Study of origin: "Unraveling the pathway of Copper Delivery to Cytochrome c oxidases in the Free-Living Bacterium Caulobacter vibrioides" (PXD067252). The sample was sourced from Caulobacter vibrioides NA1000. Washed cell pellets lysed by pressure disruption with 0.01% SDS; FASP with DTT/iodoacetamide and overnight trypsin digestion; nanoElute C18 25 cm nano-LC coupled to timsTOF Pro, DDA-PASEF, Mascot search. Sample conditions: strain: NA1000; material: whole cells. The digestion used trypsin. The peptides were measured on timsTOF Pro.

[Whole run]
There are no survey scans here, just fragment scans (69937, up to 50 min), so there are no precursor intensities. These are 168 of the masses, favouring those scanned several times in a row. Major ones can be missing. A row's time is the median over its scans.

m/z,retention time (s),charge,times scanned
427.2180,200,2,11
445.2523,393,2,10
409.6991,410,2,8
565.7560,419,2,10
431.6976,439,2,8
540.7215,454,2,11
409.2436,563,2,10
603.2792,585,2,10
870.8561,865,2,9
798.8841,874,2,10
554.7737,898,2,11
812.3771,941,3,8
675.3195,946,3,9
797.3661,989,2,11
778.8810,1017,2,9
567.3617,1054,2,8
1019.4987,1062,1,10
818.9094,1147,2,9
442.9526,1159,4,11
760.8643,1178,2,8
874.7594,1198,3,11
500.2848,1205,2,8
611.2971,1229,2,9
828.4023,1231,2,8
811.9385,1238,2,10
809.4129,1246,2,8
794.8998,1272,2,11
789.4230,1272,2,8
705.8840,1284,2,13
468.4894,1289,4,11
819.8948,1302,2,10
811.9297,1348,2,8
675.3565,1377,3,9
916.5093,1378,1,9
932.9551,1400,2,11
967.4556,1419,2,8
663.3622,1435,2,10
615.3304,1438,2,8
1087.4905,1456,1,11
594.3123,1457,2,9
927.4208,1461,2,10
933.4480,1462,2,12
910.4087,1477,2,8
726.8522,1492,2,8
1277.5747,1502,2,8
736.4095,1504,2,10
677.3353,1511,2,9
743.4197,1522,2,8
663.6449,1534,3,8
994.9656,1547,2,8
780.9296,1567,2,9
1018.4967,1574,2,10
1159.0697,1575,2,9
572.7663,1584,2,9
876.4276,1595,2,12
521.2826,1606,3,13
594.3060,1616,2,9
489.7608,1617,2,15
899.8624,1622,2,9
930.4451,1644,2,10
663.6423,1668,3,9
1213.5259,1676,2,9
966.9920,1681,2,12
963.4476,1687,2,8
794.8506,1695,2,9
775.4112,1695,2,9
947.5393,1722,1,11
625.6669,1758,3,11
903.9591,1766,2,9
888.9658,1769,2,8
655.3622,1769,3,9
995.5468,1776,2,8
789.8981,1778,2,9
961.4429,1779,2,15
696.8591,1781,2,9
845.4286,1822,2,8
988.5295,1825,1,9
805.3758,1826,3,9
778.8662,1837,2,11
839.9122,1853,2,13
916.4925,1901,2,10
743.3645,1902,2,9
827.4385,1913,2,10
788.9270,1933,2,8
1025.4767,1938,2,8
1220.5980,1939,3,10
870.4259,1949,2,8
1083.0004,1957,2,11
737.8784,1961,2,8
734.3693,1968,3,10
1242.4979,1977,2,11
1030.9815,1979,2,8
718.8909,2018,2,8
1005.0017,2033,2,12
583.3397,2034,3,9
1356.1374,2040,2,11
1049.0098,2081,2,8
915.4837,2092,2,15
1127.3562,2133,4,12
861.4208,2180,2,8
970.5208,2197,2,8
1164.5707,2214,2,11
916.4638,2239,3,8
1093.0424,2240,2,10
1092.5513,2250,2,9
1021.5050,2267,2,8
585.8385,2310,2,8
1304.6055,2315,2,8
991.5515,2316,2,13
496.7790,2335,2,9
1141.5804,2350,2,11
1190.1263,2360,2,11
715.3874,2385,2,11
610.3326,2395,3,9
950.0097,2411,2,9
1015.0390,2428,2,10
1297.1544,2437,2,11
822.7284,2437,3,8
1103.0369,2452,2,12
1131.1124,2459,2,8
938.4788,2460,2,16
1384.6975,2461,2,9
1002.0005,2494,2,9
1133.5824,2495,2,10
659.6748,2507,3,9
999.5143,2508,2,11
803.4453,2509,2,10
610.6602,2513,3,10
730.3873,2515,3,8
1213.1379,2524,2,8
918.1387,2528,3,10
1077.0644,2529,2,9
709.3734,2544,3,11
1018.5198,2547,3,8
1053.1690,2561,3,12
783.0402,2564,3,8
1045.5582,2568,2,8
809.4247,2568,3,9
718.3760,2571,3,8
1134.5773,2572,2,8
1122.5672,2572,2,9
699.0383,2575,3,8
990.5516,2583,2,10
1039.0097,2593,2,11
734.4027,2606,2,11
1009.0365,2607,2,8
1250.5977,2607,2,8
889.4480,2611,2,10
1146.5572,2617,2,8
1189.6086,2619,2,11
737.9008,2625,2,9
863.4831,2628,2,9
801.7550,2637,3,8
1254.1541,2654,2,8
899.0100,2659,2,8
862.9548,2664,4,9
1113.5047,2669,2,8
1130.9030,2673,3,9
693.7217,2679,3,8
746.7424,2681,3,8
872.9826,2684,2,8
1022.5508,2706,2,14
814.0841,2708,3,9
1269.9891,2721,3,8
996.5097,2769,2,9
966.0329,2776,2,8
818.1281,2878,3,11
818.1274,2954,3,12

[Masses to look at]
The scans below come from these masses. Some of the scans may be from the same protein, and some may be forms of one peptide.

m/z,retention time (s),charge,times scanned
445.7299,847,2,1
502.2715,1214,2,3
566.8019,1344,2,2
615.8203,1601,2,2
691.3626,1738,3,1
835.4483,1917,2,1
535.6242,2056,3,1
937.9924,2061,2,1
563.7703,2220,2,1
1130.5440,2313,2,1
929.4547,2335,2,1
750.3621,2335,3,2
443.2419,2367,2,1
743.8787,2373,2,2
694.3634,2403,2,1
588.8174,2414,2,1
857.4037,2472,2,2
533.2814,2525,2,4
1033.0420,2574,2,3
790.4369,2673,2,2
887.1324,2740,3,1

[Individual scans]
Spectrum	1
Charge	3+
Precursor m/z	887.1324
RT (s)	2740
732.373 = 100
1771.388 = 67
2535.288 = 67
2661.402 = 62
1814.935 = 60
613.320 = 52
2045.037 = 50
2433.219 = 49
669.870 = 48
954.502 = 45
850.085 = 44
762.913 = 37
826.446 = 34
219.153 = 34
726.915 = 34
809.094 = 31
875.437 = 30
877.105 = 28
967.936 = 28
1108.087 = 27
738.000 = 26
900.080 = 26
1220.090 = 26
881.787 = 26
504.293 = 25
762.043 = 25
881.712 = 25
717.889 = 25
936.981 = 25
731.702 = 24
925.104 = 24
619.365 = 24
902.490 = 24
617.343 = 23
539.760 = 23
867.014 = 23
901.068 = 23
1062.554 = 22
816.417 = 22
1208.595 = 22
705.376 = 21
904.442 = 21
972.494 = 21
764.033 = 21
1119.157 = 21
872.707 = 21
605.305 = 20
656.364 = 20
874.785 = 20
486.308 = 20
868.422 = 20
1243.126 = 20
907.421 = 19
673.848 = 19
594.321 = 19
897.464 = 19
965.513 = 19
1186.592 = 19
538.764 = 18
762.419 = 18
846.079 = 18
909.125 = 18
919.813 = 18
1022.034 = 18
Interpretation: LLSGNSNRPLSQAIAEYLDMPLTR, probability 90%
Peak assignments:
- 486.308: y4
- 617.343: y5
- 732.373: y6
- 1208.595: y10
- 2433.219: y22
- 669.870: b13++
- 826.446: b16++
- 1814.935: b17
- 1022.034: b19++
- 1243.126: b23++
- 717.889: b14-NH3++

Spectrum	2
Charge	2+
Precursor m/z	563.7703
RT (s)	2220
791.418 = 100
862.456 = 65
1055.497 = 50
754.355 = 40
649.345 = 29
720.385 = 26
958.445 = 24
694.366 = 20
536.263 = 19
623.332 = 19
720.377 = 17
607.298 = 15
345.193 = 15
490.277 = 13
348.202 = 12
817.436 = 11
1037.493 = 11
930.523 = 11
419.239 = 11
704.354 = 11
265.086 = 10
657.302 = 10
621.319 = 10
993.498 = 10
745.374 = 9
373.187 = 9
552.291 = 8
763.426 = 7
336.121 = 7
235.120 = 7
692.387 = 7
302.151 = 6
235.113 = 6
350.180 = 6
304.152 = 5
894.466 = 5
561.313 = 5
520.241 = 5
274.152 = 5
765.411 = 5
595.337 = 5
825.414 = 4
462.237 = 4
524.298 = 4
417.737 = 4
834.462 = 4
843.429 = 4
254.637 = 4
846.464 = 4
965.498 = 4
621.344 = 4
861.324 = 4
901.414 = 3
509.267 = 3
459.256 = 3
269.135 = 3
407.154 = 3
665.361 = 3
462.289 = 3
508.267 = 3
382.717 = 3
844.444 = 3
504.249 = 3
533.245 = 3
Interpretation: APGFPHLAAMD, probability 99%
Peak assignments:
- 265.086: y2
- 336.121: y3
- 407.154: y4
- 520.241: y5
- 657.302: y6
- 754.355: y7
- 958.445: y9
- 1055.497: y10
- 373.187: b4
- 607.298: b6
- 304.152: b6++
- 720.385: b7
- 791.418: b8
- 862.456: b9
- 993.498: b10
- 1037.493: y10-H2O
- 844.444: b9-H2O
- 345.193: a4
- 692.387: a7
- 763.426: a8
- 834.462: a9
- 965.498: a10
- 235.120: int(PH)
- 302.151: int(PGF)
- 348.202: int(PHL)
- 419.239: int(PHLA)
- 490.277: int(PHLAA)
- 536.263: int(PGFPH)
- 621.319: int(PHLAAM)
- 649.345: int(PGFPHL)

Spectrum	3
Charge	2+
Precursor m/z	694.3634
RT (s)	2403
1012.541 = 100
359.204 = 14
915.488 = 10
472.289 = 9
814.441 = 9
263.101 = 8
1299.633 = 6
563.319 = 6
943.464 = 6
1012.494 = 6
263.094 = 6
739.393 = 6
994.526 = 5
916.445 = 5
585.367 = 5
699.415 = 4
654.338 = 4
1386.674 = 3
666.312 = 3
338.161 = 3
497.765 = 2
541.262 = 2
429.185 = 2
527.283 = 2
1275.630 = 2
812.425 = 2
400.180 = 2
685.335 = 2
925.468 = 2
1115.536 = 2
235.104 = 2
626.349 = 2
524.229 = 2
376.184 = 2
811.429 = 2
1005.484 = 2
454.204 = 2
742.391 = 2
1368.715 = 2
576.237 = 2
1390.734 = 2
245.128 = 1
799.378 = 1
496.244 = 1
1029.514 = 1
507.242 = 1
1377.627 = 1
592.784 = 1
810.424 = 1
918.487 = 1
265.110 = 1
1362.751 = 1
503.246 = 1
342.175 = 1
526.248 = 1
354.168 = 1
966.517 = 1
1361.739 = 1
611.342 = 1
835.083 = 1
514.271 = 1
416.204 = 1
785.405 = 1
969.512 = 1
Interpretation: FDIPTDNLLPSR, probability 99%
Peak assignments:
- 359.204: y3
- 472.289: y4
- 585.367: y5
- 699.415: y6
- 814.441: y7
- 915.488: y8
- 1012.541: y9
- 563.319: y10++
- 263.101: b2
- 376.184: b3
- 916.445: b8
- 1029.514: b9
- 245.128: y2-NH3
- 342.175: y3-NH3
- 994.526: y9-H2O
- 497.765: y9-H2O++
- 1012.494: b9-NH3
- 235.104: a2
- 541.262: int(PTDNL)

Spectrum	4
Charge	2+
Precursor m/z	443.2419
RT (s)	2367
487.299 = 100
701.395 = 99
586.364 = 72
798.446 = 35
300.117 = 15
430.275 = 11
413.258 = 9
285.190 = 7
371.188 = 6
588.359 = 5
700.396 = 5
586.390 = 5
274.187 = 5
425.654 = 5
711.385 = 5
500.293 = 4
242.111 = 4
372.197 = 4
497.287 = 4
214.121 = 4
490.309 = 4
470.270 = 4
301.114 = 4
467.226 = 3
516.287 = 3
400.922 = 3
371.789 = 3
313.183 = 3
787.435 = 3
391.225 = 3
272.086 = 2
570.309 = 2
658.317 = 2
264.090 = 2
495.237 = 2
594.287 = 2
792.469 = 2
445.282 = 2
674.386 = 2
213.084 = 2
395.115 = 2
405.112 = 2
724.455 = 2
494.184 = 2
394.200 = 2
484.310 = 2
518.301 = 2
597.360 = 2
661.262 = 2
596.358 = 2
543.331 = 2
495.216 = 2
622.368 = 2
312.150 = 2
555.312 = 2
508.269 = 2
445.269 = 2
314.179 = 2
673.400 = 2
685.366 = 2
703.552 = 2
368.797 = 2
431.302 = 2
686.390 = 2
Interpretation: SPDVGGVVR, probability 99%
Peak assignments:
- 274.187: y2
- 430.275: y4
- 487.299: y5
- 586.364: y6
- 701.395: y7
- 798.446: y8
- 300.117: b3
- 413.258: y4-NH3
- 470.270: y5-NH3
- 495.216: b6-H2O
- 594.287: b7-H2O
- 213.084: int(PD)

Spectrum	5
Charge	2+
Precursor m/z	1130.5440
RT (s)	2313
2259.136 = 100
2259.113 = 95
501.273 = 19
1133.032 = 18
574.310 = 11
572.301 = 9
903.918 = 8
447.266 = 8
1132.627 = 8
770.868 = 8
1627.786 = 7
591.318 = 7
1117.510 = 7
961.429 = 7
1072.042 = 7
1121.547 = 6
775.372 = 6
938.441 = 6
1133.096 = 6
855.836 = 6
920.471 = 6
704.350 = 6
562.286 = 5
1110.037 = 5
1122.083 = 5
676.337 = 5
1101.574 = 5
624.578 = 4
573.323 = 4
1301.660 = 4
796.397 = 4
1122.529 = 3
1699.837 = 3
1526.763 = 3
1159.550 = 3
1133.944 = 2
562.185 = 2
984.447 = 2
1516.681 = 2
Interpretation: no reliable match

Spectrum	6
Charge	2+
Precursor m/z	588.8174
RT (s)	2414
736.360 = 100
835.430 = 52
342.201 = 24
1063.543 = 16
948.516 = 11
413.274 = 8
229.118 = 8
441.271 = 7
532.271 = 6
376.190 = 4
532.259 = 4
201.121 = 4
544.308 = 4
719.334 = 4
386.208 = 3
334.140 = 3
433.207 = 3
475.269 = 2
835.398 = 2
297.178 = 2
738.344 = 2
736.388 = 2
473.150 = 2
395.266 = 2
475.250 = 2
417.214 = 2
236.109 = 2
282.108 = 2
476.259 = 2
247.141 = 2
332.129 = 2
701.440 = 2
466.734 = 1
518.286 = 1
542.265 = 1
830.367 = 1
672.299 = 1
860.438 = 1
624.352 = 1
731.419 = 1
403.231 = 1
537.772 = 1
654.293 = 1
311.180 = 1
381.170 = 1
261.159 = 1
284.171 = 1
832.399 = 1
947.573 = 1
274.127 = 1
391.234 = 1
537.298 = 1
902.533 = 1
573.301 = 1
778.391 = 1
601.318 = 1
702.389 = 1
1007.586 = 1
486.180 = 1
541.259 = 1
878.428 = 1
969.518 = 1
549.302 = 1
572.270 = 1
Interpretation: LDIVFGEIDR, probability 99%
Peak assignments:
- 403.231: y3
- 532.271: y4
- 736.360: y6
- 835.430: y7
- 948.516: y8
- 1063.543: y9
- 229.118: b2
- 342.201: b3
- 441.271: b4
- 386.208: y3-NH3
- 572.270: y5-NH3
- 719.334: y6-NH3
- 201.121: a2
- 413.274: a4
- 247.141: int(VF)
- 334.140: int(FGE)
- 433.207: int(VFGE)

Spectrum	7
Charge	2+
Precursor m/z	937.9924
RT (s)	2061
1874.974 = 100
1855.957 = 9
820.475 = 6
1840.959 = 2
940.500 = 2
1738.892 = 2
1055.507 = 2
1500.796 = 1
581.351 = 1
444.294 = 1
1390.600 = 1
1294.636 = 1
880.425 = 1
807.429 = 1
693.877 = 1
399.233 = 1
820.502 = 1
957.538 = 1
Interpretation: FNINFGPQHPAAHGVLR, probability 90%
Peak assignments:
- 444.294: y4
- 581.351: y5
- 820.475: y8
- 957.538: y9
- 693.877: y13++
- 1500.796: y14
- 807.429: y15++
- 1055.507: b9
- 1294.636: b12
- 940.500: y9-NH3
- 1874.974: precursor

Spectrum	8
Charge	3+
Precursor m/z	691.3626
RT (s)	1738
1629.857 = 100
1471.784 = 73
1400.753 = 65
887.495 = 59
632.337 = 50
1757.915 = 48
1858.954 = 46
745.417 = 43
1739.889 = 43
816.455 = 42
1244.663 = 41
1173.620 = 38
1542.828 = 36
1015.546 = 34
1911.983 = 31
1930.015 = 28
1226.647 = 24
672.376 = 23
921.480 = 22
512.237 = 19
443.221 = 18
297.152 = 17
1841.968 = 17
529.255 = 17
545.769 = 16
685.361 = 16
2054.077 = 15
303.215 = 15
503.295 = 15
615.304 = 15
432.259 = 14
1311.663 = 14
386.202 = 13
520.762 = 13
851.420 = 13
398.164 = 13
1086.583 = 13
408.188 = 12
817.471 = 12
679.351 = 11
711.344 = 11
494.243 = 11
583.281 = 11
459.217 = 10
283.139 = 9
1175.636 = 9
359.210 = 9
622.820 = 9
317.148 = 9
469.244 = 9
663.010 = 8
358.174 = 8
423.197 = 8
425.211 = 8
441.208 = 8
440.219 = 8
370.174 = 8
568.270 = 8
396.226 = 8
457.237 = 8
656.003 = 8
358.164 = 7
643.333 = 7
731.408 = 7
Interpretation: AAATQSAAGVASAQAALEAEKR, probability 99%
Peak assignments:
- 303.215: y2
- 432.259: y3
- 503.295: y4
- 632.337: y5
- 745.417: y6
- 816.455: y7
- 887.495: y8
- 1015.546: y9
- 1086.583: y10
- 1173.620: y11
- 1244.663: y12
- 672.376: y13++
- 1400.753: y14
- 1471.784: y15
- 1542.828: y16
- 1629.857: y17
- 1757.915: y18
- 1858.954: y19
- 1930.015: y20
- 443.221: b5
- 615.304: y5-NH3
- 1226.647: y12-H2O
- 1739.889: y18-H2O
- 1841.968: y19-NH3
- 921.480: y19-NH3++
- 1911.983: y20-H2O
- 297.152: b4-H2O
- 425.211: b5-H2O
- 512.237: b6-H2O
- 583.281: b7-H2O
- 711.344: b9-H2O
- 685.361: precursor-H2O+++
- 317.148: int(TQS)
- 358.174: int(QSAA)

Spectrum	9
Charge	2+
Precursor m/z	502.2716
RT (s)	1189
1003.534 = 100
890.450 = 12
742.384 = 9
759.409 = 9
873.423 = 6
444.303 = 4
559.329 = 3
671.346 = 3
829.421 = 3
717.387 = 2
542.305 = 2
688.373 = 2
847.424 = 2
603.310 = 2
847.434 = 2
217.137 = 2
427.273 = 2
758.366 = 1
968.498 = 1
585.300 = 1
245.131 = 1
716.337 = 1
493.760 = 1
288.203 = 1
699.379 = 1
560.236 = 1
Interpretation: LMAEDIRR, probability 95%
Peak assignments:
- 444.303: y3
- 559.329: y4
- 688.373: y5
- 759.409: y6
- 890.450: y7
- 245.131: b2
- 560.236: b5
- 829.421: b7
- 427.273: y3-NH3
- 542.305: y4-NH3
- 671.346: y5-NH3
- 742.384: y6-NH3
- 873.423: y7-NH3
- 217.137: a2
- 493.760: precursor-NH3++
- 1003.534: precursor

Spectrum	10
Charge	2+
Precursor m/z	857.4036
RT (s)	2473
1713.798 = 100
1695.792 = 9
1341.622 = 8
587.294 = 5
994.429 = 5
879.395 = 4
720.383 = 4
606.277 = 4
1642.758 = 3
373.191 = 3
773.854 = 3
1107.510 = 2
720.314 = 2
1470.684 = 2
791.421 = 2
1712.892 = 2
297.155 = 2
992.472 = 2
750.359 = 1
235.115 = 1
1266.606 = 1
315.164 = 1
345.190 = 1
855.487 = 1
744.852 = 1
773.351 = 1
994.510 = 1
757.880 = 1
Compared with scan 2, this peptide measures about 587.27 Da heavier. Recurring here: scan 2's b4, b7 and b8. Shifted by that mass: scan 2's y4 to 994.429 (y8 here), y5 to 1107.510 (y9 here), y7 to 1341.622 (y11 here), y10 to 1642.758 (y14 here).
Interpretation: APGFPHLAAMDWMNR, probability 99%
Peak assignments:
- 606.277: y4
- 994.429: y8
- 1107.510: y9
- 1341.622: y11
- 744.852: y12++
- 773.351: y13++
- 1642.758: y14
- 373.191: b4
- 720.383: b7
- 791.421: b8
- 1470.684: y12-H2O
- 1713.798: precursor

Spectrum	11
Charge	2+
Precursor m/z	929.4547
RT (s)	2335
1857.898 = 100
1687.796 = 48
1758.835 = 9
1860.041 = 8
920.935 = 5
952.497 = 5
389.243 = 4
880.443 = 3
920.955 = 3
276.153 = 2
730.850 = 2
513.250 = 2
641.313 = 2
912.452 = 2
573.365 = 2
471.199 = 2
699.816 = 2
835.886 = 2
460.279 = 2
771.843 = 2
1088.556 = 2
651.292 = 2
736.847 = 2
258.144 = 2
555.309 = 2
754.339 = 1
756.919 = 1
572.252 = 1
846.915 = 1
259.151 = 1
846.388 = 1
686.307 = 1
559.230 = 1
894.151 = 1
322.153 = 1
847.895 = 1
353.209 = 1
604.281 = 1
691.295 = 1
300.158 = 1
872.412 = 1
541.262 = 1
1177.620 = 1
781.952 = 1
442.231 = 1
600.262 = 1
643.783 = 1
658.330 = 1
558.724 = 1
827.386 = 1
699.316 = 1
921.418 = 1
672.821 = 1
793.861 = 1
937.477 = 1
Interpretation: VAPMNQEHAFC(cam)LAIEK, probability 99%
Peak assignments:
- 276.153: y2
- 389.243: y3
- 460.279: y4
- 573.365: y5
- 880.443: y7
- 1088.556: y9
- 1687.796: y14
- 1758.835: y15
- 513.250: b5
- 641.313: b6
- 699.816: b12++
- 258.144: y2-H2O
- 835.886: y14-NH3++
- 691.295: b12-NH3++
- 847.895: b15-NH3++
- 920.935: precursor-NH3++
- 1857.898: precursor

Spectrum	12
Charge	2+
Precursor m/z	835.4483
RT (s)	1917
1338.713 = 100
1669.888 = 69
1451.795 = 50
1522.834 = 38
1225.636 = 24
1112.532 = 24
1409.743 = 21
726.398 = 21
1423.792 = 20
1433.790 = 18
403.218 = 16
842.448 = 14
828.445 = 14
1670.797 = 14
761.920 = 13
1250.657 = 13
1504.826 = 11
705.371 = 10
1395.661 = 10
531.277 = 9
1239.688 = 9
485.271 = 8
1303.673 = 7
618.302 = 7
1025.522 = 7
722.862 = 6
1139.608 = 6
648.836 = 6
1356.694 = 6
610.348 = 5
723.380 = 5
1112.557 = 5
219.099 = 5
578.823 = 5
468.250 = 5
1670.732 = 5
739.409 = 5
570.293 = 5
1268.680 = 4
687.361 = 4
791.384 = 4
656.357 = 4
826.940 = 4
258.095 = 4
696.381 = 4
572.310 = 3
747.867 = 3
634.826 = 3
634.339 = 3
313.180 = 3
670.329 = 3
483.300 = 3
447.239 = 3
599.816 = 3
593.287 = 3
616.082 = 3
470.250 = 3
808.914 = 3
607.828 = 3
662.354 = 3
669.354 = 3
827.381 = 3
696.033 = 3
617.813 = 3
Interpretation: LLSGNSNRPLSQAIAE, probability 99%
Peak assignments:
- 219.099: y2
- 403.218: y4
- 531.277: y5
- 618.302: y6
- 828.445: y8
- 1356.694: y13
- 485.271: b5
- 572.310: b6
- 842.448: b8
- 470.250: b9++
- 1139.608: b11
- 634.339: b12++
- 1338.713: b13
- 1451.795: b14
- 726.398: b14++
- 1522.834: b15
- 761.920: b15++
- 670.329: y13-NH3++
- 468.250: b5-NH3
- 1250.657: b12-NH3
- 1433.790: b14-H2O
- 1504.826: b15-H2O
- 1423.792: a14
- 826.940: precursor-NH3++
- 1669.888: precursor

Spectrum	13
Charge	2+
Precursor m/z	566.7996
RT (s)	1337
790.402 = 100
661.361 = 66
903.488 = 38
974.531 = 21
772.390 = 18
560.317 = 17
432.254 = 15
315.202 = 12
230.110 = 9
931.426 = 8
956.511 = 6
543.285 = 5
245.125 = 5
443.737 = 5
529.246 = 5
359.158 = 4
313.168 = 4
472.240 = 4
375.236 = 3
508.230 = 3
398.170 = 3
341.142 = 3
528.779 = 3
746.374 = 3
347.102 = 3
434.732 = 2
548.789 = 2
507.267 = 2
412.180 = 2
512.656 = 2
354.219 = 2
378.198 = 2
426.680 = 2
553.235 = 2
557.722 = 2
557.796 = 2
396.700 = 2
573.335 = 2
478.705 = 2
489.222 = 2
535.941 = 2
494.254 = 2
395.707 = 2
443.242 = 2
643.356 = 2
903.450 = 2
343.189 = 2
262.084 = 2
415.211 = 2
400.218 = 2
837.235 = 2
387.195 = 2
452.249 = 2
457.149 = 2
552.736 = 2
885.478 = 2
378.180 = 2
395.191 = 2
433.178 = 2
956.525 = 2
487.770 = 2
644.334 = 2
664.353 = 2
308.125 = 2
Interpretation: SAAIETQGLSR, probability 60%; SAALETQGLSR, probability 35%
Peak assignments (first sequence):
- 375.236: y3
- 432.254: y4
- 560.317: y5
- 661.361: y6
- 790.402: y7
- 395.707: y7++
- 903.488: y8
- 452.249: y8++
- 974.531: y9
- 487.770: y9++
- 230.110: b3
- 472.240: b5
- 245.125: y2-NH3
- 543.285: y5-NH3
- 643.356: y6-H2O
- 644.334: y6-NH3
- 772.390: y7-H2O
- 387.195: y7-NH3++
- 885.478: y8-H2O
- 443.242: y8-H2O++
- 443.737: y8-NH3++
- 956.511: y9-H2O
- 557.796: precursor-H2O++
- 359.158: int(ETQ)
- 400.218: int(TQGL)

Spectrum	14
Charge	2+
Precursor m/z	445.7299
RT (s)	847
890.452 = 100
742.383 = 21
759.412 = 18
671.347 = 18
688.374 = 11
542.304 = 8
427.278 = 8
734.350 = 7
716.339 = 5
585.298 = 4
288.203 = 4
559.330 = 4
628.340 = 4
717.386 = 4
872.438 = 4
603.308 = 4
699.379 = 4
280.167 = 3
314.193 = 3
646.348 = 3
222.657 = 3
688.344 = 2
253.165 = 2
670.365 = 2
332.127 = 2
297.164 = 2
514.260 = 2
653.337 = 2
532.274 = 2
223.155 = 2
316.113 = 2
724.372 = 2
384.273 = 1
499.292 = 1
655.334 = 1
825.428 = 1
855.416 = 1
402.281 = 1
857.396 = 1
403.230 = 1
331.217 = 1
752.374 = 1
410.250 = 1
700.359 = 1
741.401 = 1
Against scan 9, the neutral mass is about 113.08 Da lighter. Recurring here: scan 9's y4, y5 and y6. Moved by the same mass: scan 9's b7 to 716.339 (b6 here), y3 to 331.217 (y2 here).
Interpretation: MAEDIRR, probability 99%
Peak assignments:
- 331.217: y2
- 559.330: y4
- 280.167: y4++
- 688.374: y5
- 759.412: y6
- 332.127: b3
- 716.339: b6
- 314.193: y2-NH3
- 427.278: y3-NH3
- 542.304: y4-NH3
- 670.365: y5-H2O
- 671.347: y5-NH3
- 741.401: y6-H2O
- 742.383: y6-NH3
- 688.344: a6
- 890.452: precursor
- 316.113: int(AED)
- 514.260: int(EDIR)

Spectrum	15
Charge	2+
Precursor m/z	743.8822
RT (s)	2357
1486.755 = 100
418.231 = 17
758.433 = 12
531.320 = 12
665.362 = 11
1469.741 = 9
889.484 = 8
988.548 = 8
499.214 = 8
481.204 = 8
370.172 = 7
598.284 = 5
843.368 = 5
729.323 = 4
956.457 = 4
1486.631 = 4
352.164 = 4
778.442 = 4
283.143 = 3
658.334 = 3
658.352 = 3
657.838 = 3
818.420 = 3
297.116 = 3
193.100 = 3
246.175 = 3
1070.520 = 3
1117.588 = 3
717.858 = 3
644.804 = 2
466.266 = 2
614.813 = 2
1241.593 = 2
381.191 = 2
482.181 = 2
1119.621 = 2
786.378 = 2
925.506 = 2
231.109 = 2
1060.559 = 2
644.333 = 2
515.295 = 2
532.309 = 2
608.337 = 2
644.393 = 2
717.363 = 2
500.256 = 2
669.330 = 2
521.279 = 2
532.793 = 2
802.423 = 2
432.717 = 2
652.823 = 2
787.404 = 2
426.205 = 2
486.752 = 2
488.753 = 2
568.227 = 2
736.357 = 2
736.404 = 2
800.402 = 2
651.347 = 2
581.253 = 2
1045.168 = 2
Interpretation: PGQSEVMNIIGDVK, probability 99%
Peak assignments:
- 418.231: y4
- 531.320: y5
- 644.393: y6
- 758.433: y7
- 889.484: y8
- 988.548: y9
- 1117.588: y10
- 283.143: b3
- 370.172: b4
- 499.214: b5
- 598.284: b6
- 729.323: b7
- 843.368: b8
- 956.457: b9
- 1241.593: b12
- 657.838: y12-H2O++
- 658.334: y12-NH3++
- 352.164: b4-H2O
- 481.204: b5-H2O
- 482.181: b5-NH3
- 581.253: b6-NH3
- 1486.755: precursor

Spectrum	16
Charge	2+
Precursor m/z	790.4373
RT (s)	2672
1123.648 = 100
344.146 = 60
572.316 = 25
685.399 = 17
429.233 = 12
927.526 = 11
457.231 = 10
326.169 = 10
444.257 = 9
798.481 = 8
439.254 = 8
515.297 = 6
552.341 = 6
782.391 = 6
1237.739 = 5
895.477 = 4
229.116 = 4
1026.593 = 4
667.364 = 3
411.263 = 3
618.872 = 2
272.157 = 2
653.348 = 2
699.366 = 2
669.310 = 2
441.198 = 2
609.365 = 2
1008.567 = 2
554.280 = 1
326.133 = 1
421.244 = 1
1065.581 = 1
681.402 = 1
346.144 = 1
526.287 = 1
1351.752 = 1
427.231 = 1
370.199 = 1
Interpretation: DLDIPVEIIGAPTAR, probability 99%
Peak assignments:
- 444.257: y4
- 515.297: y5
- 572.316: y6
- 685.399: y7
- 798.481: y8
- 927.526: y9
- 1026.593: y10
- 1123.648: y11
- 618.872: y12++
- 1351.752: y13
- 229.116: b2
- 344.146: b3
- 457.231: b4
- 554.280: b5
- 653.348: b6
- 782.391: b7
- 895.477: b8
- 1008.567: b9
- 1065.581: b10
- 427.231: y4-NH3
- 326.133: b3-H2O
- 429.233: a4
- 526.287: a5
- 326.169: int(DIP)
- 439.254: int(LDIP)
- 552.341: int(PVEII)
- 609.365: int(PVEIIG)

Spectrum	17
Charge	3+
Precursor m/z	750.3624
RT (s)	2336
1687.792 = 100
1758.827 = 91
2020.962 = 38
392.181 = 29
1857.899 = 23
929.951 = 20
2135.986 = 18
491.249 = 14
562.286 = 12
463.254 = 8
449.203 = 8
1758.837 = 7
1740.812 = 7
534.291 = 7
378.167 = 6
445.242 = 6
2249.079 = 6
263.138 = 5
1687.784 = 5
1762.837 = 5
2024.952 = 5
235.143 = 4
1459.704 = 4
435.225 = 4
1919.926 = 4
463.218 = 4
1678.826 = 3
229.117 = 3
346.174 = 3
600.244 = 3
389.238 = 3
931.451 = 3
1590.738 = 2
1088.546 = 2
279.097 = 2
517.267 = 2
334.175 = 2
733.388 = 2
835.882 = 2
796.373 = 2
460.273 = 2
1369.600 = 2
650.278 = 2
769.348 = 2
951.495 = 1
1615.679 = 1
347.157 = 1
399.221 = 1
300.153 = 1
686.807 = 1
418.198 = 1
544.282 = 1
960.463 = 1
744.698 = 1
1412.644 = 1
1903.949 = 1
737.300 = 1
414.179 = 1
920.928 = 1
Relative to scan 11, this peptide measures about 391.17 Da heavier. The peaks in common include scan 11's y3, y4, y9, y14 and y15.
Interpretation: LDYVAPMNQEHAFC(cam)LAIEK, probability 99%
Peak assignments:
- 389.238: y3
- 460.273: y4
- 733.388: y6
- 951.495: y8
- 1088.546: y9
- 1459.704: y12
- 1590.738: y13
- 1687.792: y14
- 1758.827: y15
- 1857.899: y16
- 2020.962: y17
- 2135.986: y18
- 229.117: b2
- 392.181: b3
- 491.249: b4
- 562.286: b5
- 835.882: y14-NH3++
- 1740.812: y15-H2O
- 463.254: a4
- 534.291: a5
- 2249.079: precursor
- 235.143: int(YV-CO)
- 263.138: int(YV)
- 279.097: int(DY)
- 334.175: int(YVA)
- 378.167: int(DYV)
- 414.179: int(APMN)
- 449.203: int(DYVA)
- 600.244: int(PMNQE)
- 737.300: int(PMNQEH)

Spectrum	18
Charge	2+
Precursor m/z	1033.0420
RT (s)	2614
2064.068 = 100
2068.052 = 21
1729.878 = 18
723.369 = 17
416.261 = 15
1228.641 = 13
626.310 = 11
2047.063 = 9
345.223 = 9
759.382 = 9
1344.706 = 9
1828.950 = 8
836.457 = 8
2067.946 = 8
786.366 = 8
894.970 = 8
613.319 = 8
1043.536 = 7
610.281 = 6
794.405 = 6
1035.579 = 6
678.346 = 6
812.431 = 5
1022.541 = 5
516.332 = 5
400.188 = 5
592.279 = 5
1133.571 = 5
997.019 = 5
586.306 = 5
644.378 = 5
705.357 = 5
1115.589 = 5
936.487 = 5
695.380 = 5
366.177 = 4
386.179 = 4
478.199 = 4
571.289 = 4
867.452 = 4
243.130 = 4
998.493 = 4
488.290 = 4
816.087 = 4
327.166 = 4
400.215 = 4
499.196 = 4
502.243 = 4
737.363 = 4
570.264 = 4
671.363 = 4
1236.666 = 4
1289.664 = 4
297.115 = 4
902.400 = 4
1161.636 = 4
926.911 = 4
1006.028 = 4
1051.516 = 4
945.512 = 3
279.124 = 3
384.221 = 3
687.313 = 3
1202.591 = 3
Interpretation: LYGEFLINAQGEDVVAGIR via the M+1 peak, probability 85%; anything else, probability 15%
Peak assignments:
- 345.223: y3
- 416.261: y4
- 1043.536: y10
- 1228.641: y12
- 671.363: y13++
- 610.281: b5
- 723.369: b6
- 836.457: b7
- 592.279: b5-H2O
- 705.357: b6-H2O
- 695.380: a6
- 2064.068: precursor

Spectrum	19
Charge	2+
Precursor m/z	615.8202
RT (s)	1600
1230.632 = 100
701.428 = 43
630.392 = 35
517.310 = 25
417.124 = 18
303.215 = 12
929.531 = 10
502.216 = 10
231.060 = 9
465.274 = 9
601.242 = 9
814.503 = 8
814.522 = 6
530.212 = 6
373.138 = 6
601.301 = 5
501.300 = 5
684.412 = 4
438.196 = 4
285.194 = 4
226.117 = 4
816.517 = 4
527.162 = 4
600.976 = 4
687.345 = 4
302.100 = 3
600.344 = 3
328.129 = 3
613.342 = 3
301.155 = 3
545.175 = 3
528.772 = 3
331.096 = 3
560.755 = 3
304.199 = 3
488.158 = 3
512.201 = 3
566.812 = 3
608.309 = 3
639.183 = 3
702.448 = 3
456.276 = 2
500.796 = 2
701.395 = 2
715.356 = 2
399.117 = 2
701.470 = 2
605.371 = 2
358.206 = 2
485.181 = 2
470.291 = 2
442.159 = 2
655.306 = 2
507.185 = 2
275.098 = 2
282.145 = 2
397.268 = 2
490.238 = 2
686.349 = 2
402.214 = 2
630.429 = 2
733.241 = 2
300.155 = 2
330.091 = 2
Interpretation: DDADLAIVDKR, probability 99%
Peak assignments:
- 303.215: y2
- 517.310: y4
- 630.392: y5
- 701.428: y6
- 814.522: y7
- 929.531: y8
- 465.274: y8++
- 500.796: y9++
- 231.060: b2
- 302.100: b3
- 417.124: b4
- 530.212: b5
- 601.242: b6
- 528.772: b10++
- 684.412: y6-NH3
- 456.276: y8-H2O++
- 399.117: b4-H2O
- 512.201: b5-H2O
- 502.216: a5
- 1230.632: precursor
- 300.155: int(ADL)

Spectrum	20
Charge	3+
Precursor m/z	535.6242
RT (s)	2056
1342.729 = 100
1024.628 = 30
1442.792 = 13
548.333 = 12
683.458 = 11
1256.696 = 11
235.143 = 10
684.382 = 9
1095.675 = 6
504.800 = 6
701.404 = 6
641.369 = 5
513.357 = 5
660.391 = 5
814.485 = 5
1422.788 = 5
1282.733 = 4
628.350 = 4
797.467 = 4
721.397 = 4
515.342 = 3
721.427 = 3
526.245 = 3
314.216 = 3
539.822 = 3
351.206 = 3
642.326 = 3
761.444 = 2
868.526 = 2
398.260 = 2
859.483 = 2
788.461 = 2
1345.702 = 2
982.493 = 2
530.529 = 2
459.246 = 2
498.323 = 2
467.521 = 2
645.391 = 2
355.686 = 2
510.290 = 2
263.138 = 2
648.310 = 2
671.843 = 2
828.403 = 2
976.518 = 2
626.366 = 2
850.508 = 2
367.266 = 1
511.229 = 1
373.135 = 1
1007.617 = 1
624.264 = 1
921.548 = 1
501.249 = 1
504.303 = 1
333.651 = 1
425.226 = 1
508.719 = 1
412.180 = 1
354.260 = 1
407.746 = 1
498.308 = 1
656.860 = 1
Interpretation: YVSC(cam)APLIGEAIRR, probability 99%
Peak assignments:
- 515.342: y4
- 701.404: y6
- 351.206: y6++
- 814.485: y7
- 407.746: y7++
- 1024.628: y9
- 1095.675: y10
- 548.333: y10++
- 628.350: y11++
- 1342.729: y12
- 721.397: y13++
- 263.138: b2
- 498.308: y4-NH3
- 626.366: y5-H2O
- 684.382: y6-NH3
- 797.467: y7-NH3
- 1007.617: y9-NH3
- 504.303: y9-NH3++
- 539.822: y10-NH3++
- 235.143: a2
- 510.290: int(PLIGE)

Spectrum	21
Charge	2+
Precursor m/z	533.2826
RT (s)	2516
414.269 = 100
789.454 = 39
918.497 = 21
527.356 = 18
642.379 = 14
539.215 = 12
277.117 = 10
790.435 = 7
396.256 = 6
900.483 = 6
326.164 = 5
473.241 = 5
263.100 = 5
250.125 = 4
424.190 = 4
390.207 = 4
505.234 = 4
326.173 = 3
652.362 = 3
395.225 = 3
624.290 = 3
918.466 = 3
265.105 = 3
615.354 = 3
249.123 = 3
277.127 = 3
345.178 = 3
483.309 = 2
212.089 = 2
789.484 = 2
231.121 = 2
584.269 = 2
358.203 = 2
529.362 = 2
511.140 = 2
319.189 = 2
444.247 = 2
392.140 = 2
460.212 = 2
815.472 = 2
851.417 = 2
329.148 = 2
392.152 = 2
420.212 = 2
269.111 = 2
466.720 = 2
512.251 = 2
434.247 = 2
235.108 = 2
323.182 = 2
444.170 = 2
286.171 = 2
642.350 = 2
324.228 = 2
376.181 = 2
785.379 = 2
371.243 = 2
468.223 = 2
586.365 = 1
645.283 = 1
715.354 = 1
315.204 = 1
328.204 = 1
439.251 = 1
Interpretation: FEFDIPLGK, probability 99%
Peak assignments:
- 414.269: y4
- 527.356: y5
- 642.379: y6
- 789.454: y7
- 395.225: y7++
- 918.497: y8
- 277.117: b2
- 424.190: b3
- 539.215: b4
- 900.483: y8-H2O
- 249.123: a2
- 324.228: int(IPL)
- 326.173: int(DIP)
- 473.241: int(FDIP)

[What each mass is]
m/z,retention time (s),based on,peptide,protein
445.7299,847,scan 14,MAEDIRR,prs
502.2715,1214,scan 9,LMAEDIRR,prs
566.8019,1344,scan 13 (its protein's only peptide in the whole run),SAAIETQGLSR (I or L uncertain),ABC transporter ATP-binding cassette domain protein (A0A0H3CCZ3) (rests on one peptide)
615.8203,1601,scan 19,DDADLAIVDKR,prs
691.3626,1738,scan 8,AAATQSAAGVASAQAALEAEKR,"Multidrug resistance protein A, efflux pump (A0A0H3CCL9)"
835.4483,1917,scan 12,LLSGNSNRPLSQAIAE,prs
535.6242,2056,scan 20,YVSC(cam)APLIGEAIRR,prs
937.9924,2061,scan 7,FNINFGPQHPAAHGVLR,nuoD
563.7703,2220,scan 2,APGFPHLAAMD,nuoD
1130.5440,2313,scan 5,unassigned,-
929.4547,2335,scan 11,VAPMNQEHAFC(cam)LAIEK,nuoD
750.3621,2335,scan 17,LDYVAPMNQEHAFC(cam)LAIEK,nuoD
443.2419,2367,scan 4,SPDVGGVVR,prs
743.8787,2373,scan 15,PGQSEVMNIIGDVK,prs
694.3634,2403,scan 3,FDIPTDNLLPSR,prs
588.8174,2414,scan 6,LDIVFGEIDR,nuoD
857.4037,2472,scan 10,APGFPHLAAMDWMNR,nuoD
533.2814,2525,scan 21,FEFDIPLGK,nuoD
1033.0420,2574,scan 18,LYGEFLINAQGEDVVAGIR via the M+1 peak,"Pyruvate, phosphate dikinase (A0A0H3C7L8)"
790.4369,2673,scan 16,DLDIPVEIIGAPTAR,panC
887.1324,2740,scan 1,LLSGNSNRPLSQAIAEYLDMPLTR,prs

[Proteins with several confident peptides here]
- Scans 1, 3, 4, 9, 12, 14, 15, 19 and 20: 9 peptides of Ribose-phosphate pyrophosphokinase (prs, B8GZV1). These scans cover residues 3-26, 135-154, 166-174, 183-193, 197-210 and 287-300 of its 312 residues.
- Scans 2, 6, 7, 10, 11, 17 and 21: 7 peptides of NADH-quinone oxidoreductase subunit D (nuoD, Q9A6X4). These scans cover residues 13-29, 72-90, 247-255, 361-375 and 389-398 of its 398 residues.